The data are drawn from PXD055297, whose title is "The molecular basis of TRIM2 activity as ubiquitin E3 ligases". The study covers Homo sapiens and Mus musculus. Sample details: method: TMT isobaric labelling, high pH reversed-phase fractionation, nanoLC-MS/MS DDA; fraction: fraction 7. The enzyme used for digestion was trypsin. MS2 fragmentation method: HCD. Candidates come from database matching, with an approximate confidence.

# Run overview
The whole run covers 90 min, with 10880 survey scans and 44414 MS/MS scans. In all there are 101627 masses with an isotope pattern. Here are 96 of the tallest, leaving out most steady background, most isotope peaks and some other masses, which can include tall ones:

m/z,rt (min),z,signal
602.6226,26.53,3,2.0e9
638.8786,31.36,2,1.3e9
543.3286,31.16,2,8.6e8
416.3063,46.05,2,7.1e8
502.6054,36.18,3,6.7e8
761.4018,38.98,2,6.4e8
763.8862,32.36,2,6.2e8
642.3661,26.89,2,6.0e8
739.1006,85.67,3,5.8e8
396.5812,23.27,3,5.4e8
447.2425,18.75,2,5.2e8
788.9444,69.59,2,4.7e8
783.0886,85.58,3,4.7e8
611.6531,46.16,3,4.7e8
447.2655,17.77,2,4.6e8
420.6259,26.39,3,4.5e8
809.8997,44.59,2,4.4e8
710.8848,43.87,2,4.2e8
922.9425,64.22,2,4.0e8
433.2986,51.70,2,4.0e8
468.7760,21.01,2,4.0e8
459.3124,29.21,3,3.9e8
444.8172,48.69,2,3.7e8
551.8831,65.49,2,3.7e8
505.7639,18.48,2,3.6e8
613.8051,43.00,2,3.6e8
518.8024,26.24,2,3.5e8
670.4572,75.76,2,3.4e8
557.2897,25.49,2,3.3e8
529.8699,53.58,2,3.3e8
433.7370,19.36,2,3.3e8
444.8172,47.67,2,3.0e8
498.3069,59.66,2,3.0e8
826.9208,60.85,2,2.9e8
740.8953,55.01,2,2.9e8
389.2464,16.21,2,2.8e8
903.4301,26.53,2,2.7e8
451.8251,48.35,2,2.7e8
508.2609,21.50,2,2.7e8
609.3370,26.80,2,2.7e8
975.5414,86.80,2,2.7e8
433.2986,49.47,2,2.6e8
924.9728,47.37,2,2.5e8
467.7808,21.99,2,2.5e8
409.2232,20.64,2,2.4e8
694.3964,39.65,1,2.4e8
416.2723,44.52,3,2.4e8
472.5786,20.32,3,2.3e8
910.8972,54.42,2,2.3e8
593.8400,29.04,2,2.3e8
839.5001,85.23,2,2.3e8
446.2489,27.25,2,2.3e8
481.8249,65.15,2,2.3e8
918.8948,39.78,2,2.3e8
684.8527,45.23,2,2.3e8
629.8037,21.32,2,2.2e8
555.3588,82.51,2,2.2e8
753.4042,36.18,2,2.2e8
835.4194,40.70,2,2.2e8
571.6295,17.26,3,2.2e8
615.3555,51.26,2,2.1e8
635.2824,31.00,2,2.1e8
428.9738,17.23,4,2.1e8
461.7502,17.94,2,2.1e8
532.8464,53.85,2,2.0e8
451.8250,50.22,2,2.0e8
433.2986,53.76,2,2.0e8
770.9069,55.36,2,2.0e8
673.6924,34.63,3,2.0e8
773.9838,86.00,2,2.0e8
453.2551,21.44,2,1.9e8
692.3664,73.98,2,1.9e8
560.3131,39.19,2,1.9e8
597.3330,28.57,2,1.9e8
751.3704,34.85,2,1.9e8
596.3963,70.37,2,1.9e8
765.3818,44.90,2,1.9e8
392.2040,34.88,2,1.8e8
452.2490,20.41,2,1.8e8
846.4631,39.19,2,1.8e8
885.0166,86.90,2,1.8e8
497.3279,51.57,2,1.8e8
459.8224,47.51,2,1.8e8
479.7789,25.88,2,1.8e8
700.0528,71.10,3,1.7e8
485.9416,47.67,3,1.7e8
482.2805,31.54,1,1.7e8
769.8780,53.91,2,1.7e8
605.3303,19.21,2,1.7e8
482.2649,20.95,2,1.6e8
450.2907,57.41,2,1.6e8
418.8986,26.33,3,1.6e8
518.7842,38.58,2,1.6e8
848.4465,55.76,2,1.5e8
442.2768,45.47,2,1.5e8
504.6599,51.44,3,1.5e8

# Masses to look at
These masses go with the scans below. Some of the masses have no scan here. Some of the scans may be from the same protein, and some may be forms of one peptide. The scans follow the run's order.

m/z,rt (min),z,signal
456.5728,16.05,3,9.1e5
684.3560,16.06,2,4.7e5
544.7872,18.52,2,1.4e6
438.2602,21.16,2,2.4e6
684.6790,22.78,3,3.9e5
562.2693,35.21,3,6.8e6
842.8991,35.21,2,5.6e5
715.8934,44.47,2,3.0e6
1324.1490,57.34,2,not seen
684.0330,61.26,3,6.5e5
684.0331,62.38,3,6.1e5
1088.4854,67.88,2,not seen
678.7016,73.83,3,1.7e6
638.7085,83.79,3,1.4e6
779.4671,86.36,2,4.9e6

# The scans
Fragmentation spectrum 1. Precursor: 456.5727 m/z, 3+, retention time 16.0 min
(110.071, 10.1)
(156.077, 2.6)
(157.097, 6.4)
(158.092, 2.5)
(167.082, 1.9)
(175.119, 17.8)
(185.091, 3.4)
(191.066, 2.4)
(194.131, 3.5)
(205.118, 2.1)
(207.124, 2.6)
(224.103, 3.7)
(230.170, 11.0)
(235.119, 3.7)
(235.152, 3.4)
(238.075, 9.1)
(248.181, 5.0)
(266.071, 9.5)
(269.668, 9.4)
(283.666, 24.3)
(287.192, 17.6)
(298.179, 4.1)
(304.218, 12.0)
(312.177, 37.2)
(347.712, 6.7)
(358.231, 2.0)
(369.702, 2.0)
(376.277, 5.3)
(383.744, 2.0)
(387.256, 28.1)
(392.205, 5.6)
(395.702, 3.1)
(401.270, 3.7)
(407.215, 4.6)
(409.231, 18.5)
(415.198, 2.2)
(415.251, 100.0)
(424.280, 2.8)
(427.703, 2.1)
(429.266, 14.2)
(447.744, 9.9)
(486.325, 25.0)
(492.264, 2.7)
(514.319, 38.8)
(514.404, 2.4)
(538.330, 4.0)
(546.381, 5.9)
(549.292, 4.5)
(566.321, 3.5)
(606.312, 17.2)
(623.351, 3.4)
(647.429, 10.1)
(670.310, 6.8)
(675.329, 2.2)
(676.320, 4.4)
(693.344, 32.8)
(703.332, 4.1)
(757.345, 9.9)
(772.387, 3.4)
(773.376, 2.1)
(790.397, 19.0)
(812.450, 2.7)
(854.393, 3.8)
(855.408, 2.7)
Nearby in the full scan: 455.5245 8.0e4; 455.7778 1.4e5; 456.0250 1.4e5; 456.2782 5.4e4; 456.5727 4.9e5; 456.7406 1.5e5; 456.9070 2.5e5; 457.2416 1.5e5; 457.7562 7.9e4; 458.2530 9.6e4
Likeliest peptide: [TMT6plex]-GQVPSGGM[Oxidation]PHR 99%
Ions assigned: b2 at 415.251, b3 at 514.319, y2 at 312.177, y7-CH4SO at 693.344, a2 at 387.256, a3 at 486.325, y8-CH4SO at 790.397, y3 at 409.231, y1 at 175.119, b1 at 287.192, y6-CH4SO at 606.312, intact tag at 230.170, imm H at 110.071, y7 at 757.345, y6 at 670.310, int. PS-CO at 157.097, y3-NH3 at 392.205, y5-CH4SO at 549.292, y8 at 854.393, int. PH at 235.119, int. PS at 185.091, y8-CH4SO^2+ at 395.702, b7 at 812.450, int. PH-CO at 207.124, y1-NH3 at 158.092, y3^2+ at 205.118, y8^2+ at 427.703, int. PS-H2O at 167.082

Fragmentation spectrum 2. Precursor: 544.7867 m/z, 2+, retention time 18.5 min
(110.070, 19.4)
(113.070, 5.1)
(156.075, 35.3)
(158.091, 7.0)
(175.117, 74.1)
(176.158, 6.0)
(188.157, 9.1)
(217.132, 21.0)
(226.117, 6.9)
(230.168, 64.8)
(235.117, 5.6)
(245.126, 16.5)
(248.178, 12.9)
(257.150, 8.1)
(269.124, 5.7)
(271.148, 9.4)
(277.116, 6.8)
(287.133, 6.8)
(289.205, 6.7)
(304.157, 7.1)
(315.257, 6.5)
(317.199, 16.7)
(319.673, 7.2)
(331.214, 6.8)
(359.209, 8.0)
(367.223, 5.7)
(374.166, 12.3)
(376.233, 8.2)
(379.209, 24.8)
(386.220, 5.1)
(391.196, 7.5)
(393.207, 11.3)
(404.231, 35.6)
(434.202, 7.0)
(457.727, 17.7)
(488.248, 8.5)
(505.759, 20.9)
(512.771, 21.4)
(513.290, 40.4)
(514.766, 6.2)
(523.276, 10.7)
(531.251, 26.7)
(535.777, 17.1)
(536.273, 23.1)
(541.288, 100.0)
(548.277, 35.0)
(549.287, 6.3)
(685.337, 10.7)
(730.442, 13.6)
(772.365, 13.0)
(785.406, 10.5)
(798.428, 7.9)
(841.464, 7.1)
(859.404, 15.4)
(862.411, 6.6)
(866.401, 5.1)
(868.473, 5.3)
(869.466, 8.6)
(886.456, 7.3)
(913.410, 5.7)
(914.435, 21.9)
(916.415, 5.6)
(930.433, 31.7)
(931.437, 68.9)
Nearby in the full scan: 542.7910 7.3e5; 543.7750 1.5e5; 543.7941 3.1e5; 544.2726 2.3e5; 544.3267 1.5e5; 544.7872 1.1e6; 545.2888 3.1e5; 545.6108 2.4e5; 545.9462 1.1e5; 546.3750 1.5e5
Likeliest peptide: [TMT6plex]-SSHPFER 98%
Ions assigned: b3 at 541.288, y1 at 175.117, intact tag at 230.168, a3 at 513.290, b2 at 404.231, y4 at 548.277, y4-NH3 at 531.251, precursor-NH3^2+ at 536.273, int. PF-CO at 217.132, imm H at 110.070, b6^2+ at 457.727, precursor-H2O^2+ at 535.777, b1 at 317.199, int. PF at 245.126, y6 at 772.365, int. PFE at 374.166, b5^2+ at 393.207, y5 at 685.337, b3-H2O at 523.276, b5 at 785.406, a2 at 376.233, b4^2+ at 319.673, y2 at 304.157, y1-NH3 at 158.091, y3-NH3 at 434.202, y2-NH3 at 287.133, int. FE at 277.116, a1 at 289.205, int. HP at 235.117, b2-H2O at 386.220

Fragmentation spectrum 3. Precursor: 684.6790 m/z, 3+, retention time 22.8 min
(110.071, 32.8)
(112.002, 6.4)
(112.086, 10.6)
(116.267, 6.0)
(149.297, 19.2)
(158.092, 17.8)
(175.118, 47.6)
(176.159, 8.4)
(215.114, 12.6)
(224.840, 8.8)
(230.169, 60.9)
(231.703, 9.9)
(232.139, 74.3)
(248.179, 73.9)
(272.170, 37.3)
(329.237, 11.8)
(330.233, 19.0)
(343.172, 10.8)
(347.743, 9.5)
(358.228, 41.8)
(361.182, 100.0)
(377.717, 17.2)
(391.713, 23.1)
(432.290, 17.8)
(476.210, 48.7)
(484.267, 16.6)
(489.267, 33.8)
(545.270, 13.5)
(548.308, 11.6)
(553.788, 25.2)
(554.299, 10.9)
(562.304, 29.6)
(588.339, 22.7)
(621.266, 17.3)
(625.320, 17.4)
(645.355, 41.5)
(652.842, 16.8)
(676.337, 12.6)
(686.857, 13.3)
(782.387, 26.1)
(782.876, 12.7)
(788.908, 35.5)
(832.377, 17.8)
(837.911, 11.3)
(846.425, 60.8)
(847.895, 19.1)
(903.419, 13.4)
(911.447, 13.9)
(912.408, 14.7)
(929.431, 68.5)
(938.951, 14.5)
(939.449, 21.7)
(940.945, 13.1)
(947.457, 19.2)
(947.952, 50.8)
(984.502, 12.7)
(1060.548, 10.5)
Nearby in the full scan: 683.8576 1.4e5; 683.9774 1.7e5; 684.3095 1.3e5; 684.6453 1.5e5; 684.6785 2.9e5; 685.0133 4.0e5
Likeliest peptide: [TMT6plex]-QMVGHANRPLQDDEGR 99%
Ions assigned: y3 at 361.182, y2 at 232.139, y8 at 929.431, intact tag at 230.169, b13^2+ at 846.425, y4 at 476.210, y1 at 175.118, b1 at 358.228, b4 at 645.355, b12^2+ at 788.908, b2 at 489.267, imm H at 110.071, b8^2+ at 562.304, y14^2+ at 782.387, b8-NH3^2+ at 553.788, b5^2+ at 391.713, b3 at 588.339, b15^2+ at 939.449, y15^2+ at 847.895, a1 at 330.233, y7 at 832.377, y1-NH3 at 158.092, y8-NH3 at 912.408, y2-NH3 at 215.114, b13-NH3^2+ at 837.911, y3-H2O at 343.172, imm R-NH3 at 112.086

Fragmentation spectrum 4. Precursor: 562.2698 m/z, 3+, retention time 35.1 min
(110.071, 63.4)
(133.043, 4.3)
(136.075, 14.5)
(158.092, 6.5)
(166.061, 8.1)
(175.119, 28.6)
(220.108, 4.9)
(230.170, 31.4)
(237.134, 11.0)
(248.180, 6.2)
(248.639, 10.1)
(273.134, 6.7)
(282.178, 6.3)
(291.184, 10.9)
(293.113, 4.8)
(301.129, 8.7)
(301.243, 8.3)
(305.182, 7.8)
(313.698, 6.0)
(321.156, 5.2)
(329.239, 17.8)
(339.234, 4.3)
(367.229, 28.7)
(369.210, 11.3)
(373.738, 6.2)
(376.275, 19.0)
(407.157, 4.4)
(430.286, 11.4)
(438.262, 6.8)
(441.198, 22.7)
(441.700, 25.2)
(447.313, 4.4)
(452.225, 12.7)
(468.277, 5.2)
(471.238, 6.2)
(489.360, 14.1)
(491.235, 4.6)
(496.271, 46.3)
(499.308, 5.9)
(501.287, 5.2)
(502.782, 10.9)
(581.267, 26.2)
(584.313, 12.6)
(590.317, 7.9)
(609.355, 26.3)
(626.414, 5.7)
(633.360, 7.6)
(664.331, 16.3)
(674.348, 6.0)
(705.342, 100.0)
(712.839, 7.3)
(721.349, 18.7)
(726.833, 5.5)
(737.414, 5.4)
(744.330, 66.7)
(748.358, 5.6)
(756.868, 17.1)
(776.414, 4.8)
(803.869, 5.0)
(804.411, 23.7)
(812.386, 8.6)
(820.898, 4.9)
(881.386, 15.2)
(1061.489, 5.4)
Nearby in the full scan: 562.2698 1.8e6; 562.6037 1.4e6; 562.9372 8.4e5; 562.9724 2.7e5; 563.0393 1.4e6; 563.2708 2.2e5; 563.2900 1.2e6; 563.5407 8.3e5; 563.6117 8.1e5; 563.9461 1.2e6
Likeliest peptide: [TMT6plex]-VTC[Carbamidomethyl]DVHYENYR 99%
Ions assigned: b4 at 705.342, y5 at 744.330, imm H at 110.071, intact tag at 230.170, y1 at 175.119, y4 at 581.267, y6^2+ M+1 at 441.700, b5 at 804.411, y6^2+ at 441.198, b1 at 329.239, y6 at 881.386, imm Y at 136.075, y3 at 452.225, b2 at 430.286, int. VH at 237.134, int. HY at 301.129, a1 at 301.243, b3 at 590.317, int. HY-CO at 273.134, y1-NH3 at 158.092, b6^2+ at 471.238, y2-NH3 at 321.156, int. YE at 293.113, a5 at 776.414, int. YEN at 407.157, imm C(cam) at 133.043

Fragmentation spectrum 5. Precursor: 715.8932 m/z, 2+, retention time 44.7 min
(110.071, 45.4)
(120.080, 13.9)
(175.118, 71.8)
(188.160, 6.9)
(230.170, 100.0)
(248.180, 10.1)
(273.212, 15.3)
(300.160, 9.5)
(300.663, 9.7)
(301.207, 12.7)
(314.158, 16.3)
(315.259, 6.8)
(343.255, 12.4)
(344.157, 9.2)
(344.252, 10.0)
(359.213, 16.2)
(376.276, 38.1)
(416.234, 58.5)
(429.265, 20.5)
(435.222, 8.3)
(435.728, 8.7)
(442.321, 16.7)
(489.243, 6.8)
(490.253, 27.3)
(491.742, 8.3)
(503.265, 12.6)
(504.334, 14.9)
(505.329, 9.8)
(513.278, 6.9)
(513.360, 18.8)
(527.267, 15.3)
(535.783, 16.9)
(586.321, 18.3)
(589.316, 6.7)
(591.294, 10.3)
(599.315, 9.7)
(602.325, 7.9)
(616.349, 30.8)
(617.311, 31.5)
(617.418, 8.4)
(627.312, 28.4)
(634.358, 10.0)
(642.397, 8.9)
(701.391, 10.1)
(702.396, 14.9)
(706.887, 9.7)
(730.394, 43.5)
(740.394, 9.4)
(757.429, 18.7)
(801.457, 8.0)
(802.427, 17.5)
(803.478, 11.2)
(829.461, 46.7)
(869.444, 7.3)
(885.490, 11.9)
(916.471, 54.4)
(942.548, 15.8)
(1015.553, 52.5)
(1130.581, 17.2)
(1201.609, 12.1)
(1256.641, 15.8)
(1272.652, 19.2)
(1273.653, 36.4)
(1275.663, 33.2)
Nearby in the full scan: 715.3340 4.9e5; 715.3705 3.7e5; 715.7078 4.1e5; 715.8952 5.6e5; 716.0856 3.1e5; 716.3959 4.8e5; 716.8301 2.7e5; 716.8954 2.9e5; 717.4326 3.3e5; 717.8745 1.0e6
Likeliest peptide: [TMT6plex]-AN[Deamidated]SNLVLQADR 99%
Ions assigned: intact tag at 230.170, y1 at 175.118, b2 at 416.234, y9 at 1015.553, b6 at 829.461, b5 at 730.394, b4 at 617.311, y10 at 1130.581, b7 at 942.548, a1 at 273.212, a5 at 702.396, b1 at 301.207, b3 at 503.265, y6 at 701.391, precursor-H2O^2+ at 706.887, y3-NH3 at 344.157, y5 at 602.325, y4 at 489.243, a4 at 589.316

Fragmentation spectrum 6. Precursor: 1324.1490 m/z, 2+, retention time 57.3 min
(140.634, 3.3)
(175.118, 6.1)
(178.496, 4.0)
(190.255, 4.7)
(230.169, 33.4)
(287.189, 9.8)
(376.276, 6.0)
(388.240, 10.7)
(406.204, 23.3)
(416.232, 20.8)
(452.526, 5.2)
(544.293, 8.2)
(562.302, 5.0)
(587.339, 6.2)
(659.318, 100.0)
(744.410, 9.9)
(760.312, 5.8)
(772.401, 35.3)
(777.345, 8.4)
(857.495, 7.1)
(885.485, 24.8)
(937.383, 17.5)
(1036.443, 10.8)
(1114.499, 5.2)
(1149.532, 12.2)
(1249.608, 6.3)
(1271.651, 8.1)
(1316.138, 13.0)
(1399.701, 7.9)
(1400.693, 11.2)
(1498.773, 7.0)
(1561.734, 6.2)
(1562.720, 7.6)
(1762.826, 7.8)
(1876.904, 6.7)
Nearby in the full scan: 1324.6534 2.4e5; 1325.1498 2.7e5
Likeliest peptide: [TMT6plex]-GEQDLISNGQQVLVC[Carbamidomethyl]NQEGSSR 99%
Ions assigned: b4 at 659.318, b5 at 772.401, intact tag at 230.169, b6 at 885.485, y4 at 406.204, b2 at 416.232, y8 at 937.383, y10 at 1149.532, b11 M+1 at 1400.693, y9 at 1036.443, a2 at 388.240, a5 at 744.410, b1 at 287.189, y7 at 777.345, b3 at 544.293, b10 at 1271.651, b11 at 1399.701, y16 at 1762.826, a6 at 857.495, b12 at 1498.773, y14 at 1561.734, y1 at 175.118, y7-NH3 at 760.312

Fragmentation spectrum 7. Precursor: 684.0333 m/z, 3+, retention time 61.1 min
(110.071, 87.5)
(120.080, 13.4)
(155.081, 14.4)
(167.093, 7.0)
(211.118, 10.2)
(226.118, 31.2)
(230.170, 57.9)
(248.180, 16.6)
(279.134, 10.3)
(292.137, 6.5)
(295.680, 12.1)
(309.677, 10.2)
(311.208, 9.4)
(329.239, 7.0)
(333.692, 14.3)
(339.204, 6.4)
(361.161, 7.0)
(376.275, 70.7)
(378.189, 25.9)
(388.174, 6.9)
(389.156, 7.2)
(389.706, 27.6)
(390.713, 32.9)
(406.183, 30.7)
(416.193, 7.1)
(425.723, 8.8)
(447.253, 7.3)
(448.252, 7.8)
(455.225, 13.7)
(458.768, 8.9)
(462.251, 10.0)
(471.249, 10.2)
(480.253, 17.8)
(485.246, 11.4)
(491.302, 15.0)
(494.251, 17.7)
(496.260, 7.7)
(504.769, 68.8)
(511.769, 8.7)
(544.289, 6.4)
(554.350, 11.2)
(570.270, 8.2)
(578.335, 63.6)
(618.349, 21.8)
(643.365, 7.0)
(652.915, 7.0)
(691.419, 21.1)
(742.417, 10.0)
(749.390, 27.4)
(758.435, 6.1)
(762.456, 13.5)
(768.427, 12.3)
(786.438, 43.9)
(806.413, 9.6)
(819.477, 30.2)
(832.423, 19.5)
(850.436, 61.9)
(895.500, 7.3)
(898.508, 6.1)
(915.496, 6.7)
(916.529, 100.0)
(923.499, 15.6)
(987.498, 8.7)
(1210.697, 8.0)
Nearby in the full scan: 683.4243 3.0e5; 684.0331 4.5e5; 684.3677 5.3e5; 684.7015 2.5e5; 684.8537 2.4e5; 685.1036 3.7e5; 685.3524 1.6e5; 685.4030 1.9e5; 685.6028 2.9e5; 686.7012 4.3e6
Likeliest peptide: [TMT6plex]-M[Oxidation]QIMTHFPGAISDK[TMT6plex] 99%
Ions assigned: y7 at 916.529, imm H at 110.071, y1 at 376.275, y3 at 578.335, b5 at 850.436, intact tag at 230.170, b5-CH4SO at 786.438, int. PGA at 226.118, y6 at 819.477, b4 at 749.390, b3 at 618.349, y4 at 691.419, b5-H2O at 832.423, b6^2+ at 494.251, b6-CH4SO at 923.499, y2 at 491.302, int. PG at 155.081, y5 at 762.456, imm F at 120.080, b6-H2O^2+ at 485.246, b3-CH4SO at 554.350, y7^2+ at 458.768, b6 at 987.498, int. PGAI at 339.204

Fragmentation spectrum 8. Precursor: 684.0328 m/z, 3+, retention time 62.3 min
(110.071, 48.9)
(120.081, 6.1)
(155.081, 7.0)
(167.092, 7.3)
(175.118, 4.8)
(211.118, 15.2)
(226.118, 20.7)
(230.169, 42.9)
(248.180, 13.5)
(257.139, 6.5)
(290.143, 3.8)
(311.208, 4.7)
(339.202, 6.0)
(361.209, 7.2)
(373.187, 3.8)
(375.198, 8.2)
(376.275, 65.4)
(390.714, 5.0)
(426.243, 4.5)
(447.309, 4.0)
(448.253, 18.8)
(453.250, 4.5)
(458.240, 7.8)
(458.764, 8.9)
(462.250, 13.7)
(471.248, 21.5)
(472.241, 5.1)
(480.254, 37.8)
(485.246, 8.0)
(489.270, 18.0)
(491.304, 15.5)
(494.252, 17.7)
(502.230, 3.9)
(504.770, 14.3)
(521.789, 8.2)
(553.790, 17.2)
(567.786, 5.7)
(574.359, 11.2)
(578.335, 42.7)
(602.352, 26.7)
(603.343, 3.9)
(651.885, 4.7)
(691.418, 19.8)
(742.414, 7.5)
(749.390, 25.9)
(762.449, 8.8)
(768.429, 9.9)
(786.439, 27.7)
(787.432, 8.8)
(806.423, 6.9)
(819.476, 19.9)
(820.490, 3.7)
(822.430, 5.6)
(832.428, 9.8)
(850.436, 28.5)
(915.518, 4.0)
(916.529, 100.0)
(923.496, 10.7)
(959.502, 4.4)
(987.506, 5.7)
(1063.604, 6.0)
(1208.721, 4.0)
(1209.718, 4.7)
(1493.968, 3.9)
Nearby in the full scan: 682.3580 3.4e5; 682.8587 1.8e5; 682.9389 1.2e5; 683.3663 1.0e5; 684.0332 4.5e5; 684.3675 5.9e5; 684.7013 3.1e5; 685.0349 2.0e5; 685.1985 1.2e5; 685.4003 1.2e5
The same precursor as scan 7. A modification may sit on another residue here, which would move the fragments between the two sites. The peaks in common include that scan's y1, y2, y3, y4, y5, y6, y7 and y7^2+.
Likeliest peptide: [TMT6plex]-MQIM[Oxidation]THFPGAISDK[TMT6plex] 99%
Ions assigned: y7 at 916.529, y1 at 376.275, imm H at 110.071, intact tag at 230.169, y3 at 578.335, b5 at 850.436, b5-CH4SO at 786.439, b3 at 602.352, b4 at 749.390, int. PGA at 226.118, y6 at 819.476, y4 at 691.418, b2 at 489.270, b6^2+ at 494.252, y2 at 491.304, a3 at 574.359, b6-CH4SO at 923.496, b5-H2O at 832.428, y7^2+ at 458.764, y5 at 762.449, b6-H2O^2+ at 485.246, b1 at 361.209, int. PG at 155.081, imm F at 120.081, y8 at 1063.604, int. PGAI at 339.202, b6 at 987.506, b7^2+ at 567.786, b2-NH3 at 472.241, a6 at 959.502, int. FPGA at 373.187

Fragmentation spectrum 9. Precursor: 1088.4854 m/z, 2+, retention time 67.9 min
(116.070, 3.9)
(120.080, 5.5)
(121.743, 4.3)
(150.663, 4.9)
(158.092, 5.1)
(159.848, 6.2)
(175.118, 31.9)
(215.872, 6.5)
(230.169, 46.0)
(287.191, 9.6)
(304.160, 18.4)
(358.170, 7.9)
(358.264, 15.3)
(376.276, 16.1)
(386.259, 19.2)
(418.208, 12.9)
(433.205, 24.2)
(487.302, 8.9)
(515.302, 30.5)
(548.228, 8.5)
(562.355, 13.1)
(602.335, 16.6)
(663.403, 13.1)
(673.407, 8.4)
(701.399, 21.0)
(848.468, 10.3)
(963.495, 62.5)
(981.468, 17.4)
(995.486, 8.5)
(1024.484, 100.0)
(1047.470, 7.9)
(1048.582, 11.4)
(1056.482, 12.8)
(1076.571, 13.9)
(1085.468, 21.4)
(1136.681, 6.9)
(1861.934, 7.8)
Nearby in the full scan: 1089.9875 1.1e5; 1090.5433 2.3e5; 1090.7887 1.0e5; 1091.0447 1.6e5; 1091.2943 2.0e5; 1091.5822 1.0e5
Likeliest peptide: [TMT6plex]-GVESVFDIM[Oxidation]EM[Oxidation]EDEER 99%
Ions assigned: b7 at 963.495, intact tag at 230.169, y1 at 175.118, b3 at 515.302, y3 at 433.205, b5 at 701.399, b2 at 386.259, y2 at 304.160, b4 at 602.335, a2 at 358.264, b8 at 1076.571, precursor-CH4SO^2+ at 1056.482, a8 at 1048.582, b6 at 848.468, b1 at 287.191, a3 at 487.302, y4 at 548.228, a5 at 673.407, imm F at 120.080, y1-NH3 at 158.092

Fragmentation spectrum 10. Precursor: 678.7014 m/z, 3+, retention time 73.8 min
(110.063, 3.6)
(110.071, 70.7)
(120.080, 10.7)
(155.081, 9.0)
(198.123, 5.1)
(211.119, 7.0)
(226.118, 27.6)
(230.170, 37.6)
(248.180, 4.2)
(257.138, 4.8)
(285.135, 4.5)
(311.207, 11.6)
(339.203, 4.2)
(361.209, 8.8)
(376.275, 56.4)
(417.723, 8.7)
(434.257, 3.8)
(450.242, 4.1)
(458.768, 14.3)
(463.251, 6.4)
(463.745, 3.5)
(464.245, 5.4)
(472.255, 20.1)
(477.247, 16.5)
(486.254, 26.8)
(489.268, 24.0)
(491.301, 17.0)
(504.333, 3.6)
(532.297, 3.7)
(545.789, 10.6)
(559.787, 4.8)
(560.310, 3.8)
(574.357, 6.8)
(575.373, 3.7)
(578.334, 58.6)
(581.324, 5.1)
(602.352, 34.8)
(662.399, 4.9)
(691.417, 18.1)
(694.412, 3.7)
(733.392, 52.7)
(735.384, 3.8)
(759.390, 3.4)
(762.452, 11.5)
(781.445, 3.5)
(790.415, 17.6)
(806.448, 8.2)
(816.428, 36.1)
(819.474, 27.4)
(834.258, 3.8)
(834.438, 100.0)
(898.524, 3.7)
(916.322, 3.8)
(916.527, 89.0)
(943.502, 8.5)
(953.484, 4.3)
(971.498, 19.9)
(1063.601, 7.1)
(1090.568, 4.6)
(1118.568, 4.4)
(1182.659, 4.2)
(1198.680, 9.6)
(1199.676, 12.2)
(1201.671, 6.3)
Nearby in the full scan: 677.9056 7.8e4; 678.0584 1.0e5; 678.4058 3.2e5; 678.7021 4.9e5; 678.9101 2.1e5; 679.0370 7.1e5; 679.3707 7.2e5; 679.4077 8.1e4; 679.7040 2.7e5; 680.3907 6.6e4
Against scan 8, this peptide measures about 15.99 Da lighter. Recurring here: scan 8's y2, y3, y4, y5, y6, y7, y7^2+ and y8. Moved by the same mass, divided by the ion's charge: scan 8's b4 to 733.392, b5 to 834.438, b6 to 971.498, b6^2+ to 486.254, b7^2+ to 559.787.
Likeliest peptide: [TMT6plex]-MQIMTHFPGAISDK[TMT6plex] 99%
Ions assigned: b5 at 834.438, y7 at 916.527, imm H at 110.071, y3 at 578.334, y1 at 376.275, b4 at 733.392, intact tag at 230.170, b5-H2O at 816.428, b3 at 602.352, int. PGA at 226.118, y6 at 819.474, b6^2+ at 486.254, b2 at 489.268, b6 at 971.498, y4 at 691.417, y2 at 491.301, b6-H2O^2+ at 477.247, y7^2+ at 458.768, y5 at 762.452, imm F at 120.080, int. PG at 155.081, b1 at 361.209, a6 at 943.502, a5 at 806.448, y8 at 1063.601, a3 at 574.357, int. HF-CO at 257.138, b7^2+ at 559.787, a7 at 1090.568, int. HF at 285.135, b7 at 1118.568, b6-H2O at 953.484, int. PGAI at 339.203, y8^2+ at 532.297, y7-H2O at 898.524

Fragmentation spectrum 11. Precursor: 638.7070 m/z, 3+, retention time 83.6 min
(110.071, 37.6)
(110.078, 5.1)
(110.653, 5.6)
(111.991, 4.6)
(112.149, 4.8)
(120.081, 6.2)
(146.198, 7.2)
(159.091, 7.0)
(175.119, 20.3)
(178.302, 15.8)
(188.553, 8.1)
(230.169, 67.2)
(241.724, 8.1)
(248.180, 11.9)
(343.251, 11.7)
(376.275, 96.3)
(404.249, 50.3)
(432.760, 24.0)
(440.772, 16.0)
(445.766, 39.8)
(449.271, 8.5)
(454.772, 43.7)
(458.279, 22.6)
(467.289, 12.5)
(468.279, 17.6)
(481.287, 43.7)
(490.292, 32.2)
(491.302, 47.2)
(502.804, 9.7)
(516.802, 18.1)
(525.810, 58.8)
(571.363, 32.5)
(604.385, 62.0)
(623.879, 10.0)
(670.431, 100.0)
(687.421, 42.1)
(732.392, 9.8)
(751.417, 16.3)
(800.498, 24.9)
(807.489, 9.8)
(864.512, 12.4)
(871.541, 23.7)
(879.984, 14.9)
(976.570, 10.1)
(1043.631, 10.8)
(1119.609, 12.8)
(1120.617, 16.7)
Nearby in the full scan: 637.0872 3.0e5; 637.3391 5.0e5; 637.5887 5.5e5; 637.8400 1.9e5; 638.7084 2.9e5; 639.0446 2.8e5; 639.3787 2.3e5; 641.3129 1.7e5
Likeliest peptide: [TMT6plex]-LDLVHTAALM[Oxidation]LDK[TMT6plex] 99%
Ions assigned: b4 at 670.431, y1 at 376.275, intact tag at 230.169, y3 at 604.385, b8^2+ at 525.810, b5^2+ at 404.249, y2 at 491.302, b6^2+ at 454.772, b7-H2O^2+ at 481.287, y4-CH4SO at 687.421, b6-H2O^2+ at 445.766, imm H at 110.071, b3 at 571.363, b7^2+ at 490.292, y5^2+ at 432.760, y6-CH4SO at 871.541, b2 at 458.279, b8-H2O^2+ at 516.802, y6^2+ at 468.279, y4 at 751.417, y5 at 864.512, b1 at 343.251, y8-CH4SO at 1043.631, b5 at 807.489

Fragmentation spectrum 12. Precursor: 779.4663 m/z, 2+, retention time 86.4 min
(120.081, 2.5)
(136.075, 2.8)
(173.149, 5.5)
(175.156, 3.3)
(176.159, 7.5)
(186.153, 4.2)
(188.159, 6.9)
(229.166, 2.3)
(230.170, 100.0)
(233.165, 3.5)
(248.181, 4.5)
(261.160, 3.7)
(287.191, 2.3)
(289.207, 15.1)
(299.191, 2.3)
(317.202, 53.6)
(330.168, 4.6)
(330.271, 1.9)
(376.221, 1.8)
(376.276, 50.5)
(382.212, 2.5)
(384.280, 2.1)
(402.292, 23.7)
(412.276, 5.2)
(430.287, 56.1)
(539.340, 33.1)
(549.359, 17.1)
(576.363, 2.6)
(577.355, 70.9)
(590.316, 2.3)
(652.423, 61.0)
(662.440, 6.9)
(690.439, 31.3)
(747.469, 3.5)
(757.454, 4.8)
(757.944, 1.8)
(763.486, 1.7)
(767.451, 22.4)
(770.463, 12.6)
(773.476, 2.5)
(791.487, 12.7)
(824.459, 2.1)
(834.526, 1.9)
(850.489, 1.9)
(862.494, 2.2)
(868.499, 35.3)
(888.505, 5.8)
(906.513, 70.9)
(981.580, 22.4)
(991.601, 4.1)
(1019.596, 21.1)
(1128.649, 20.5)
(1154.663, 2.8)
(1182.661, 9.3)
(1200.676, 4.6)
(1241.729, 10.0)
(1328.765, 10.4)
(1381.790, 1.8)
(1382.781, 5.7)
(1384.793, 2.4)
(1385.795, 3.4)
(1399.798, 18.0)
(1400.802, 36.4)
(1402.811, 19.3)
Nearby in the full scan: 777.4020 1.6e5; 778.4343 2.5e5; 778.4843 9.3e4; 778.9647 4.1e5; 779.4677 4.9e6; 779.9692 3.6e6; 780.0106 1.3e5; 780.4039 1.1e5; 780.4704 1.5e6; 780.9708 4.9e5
Likeliest peptide: [TMT6plex]-SLFLTDLYK[TMT6plex] 99%
Ions assigned: intact tag at 230.170, b3 at 577.355, b6 at 906.513, y3 at 652.423, b2 at 430.287, b1 at 317.202, y1 at 376.276, y5 at 868.499, y2 at 539.340, b4 at 690.439, a2 at 402.292, y6 at 981.580, y4 at 767.451, b7 at 1019.596, y7 at 1128.649, a3 at 549.359, a1 at 289.207, b5 at 791.487, precursor-H2O^2+ at 770.463, y8 at 1241.729, b8 at 1182.661, a4 at 662.440, b6-H2O at 888.505, b2-H2O at 412.276, int. LTD at 330.168, a7 at 991.601, int. LF at 261.160, int. LF-CO at 233.165, imm Y at 136.075, a8 at 1154.663, b5-H2O at 773.476, imm F at 120.081, y5-H2O at 850.489

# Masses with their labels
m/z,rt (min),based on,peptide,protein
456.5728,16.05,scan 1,[TMT6plex]-GQVPSGGM[Oxidation]PHR,Disp2
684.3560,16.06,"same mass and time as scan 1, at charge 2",[TMT6plex]-GQVPSGGM[Oxidation]PHR,Disp2
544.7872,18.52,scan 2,[TMT6plex]-SSHPFER,Disp2 (or a close relative)
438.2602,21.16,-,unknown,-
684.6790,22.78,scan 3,[TMT6plex]-QMVGHANRPLQDDEGR,Snrnp200
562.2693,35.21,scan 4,[TMT6plex]-VTC[Carbamidomethyl]DVHYENYR,Septin5
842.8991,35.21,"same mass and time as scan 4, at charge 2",[TMT6plex]-VTC[Carbamidomethyl]DVHYENYR,Septin5
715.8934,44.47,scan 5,[TMT6plex]-AN[Deamidated]SNLVLQADR,Snrnp200
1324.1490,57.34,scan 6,[TMT6plex]-GEQDLISNGQQVLVC[Carbamidomethyl]NQEGSSR,Naxd
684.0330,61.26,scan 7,[TMT6plex]-M[Oxidation]QIMTHFPGAISDK[TMT6plex],Bdh1
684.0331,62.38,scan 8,[TMT6plex]-MQIM[Oxidation]THFPGAISDK[TMT6plex],Bdh1
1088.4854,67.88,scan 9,[TMT6plex]-GVESVFDIM[Oxidation]EM[Oxidation]EDEER,Snrnp200
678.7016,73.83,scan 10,[TMT6plex]-MQIMTHFPGAISDK[TMT6plex],Bdh1
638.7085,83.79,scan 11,[TMT6plex]-LDLVHTAALM[Oxidation]LDK[TMT6plex],Snrnp200
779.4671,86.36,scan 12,[TMT6plex]-SLFLTDLYK[TMT6plex],Septin5

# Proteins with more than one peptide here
- Scans 1 and 2: 2 peptides of Protein dispatched homolog 2 (Disp2, Q8CIP5). These scans cover residues 526-536 and 697-703 of its 1345 residues. 1 of the peptides could also come from a close relative.
- Scans 3, 5, 9 and 11: 4 peptides of U5 small nuclear ribonucleoprotein 200 kDa helicase (Snrnp200, Q6P4T2). These scans cover residues 15-25, 954-966, 1686-1701 and 1978-1993 of its 2136 residues.
- Scans 4 and 12: 2 peptides of Septin-5 (Septin5, Q9Z2Q6). These scans cover residues 63-71 and 298-308 of its 369 residues.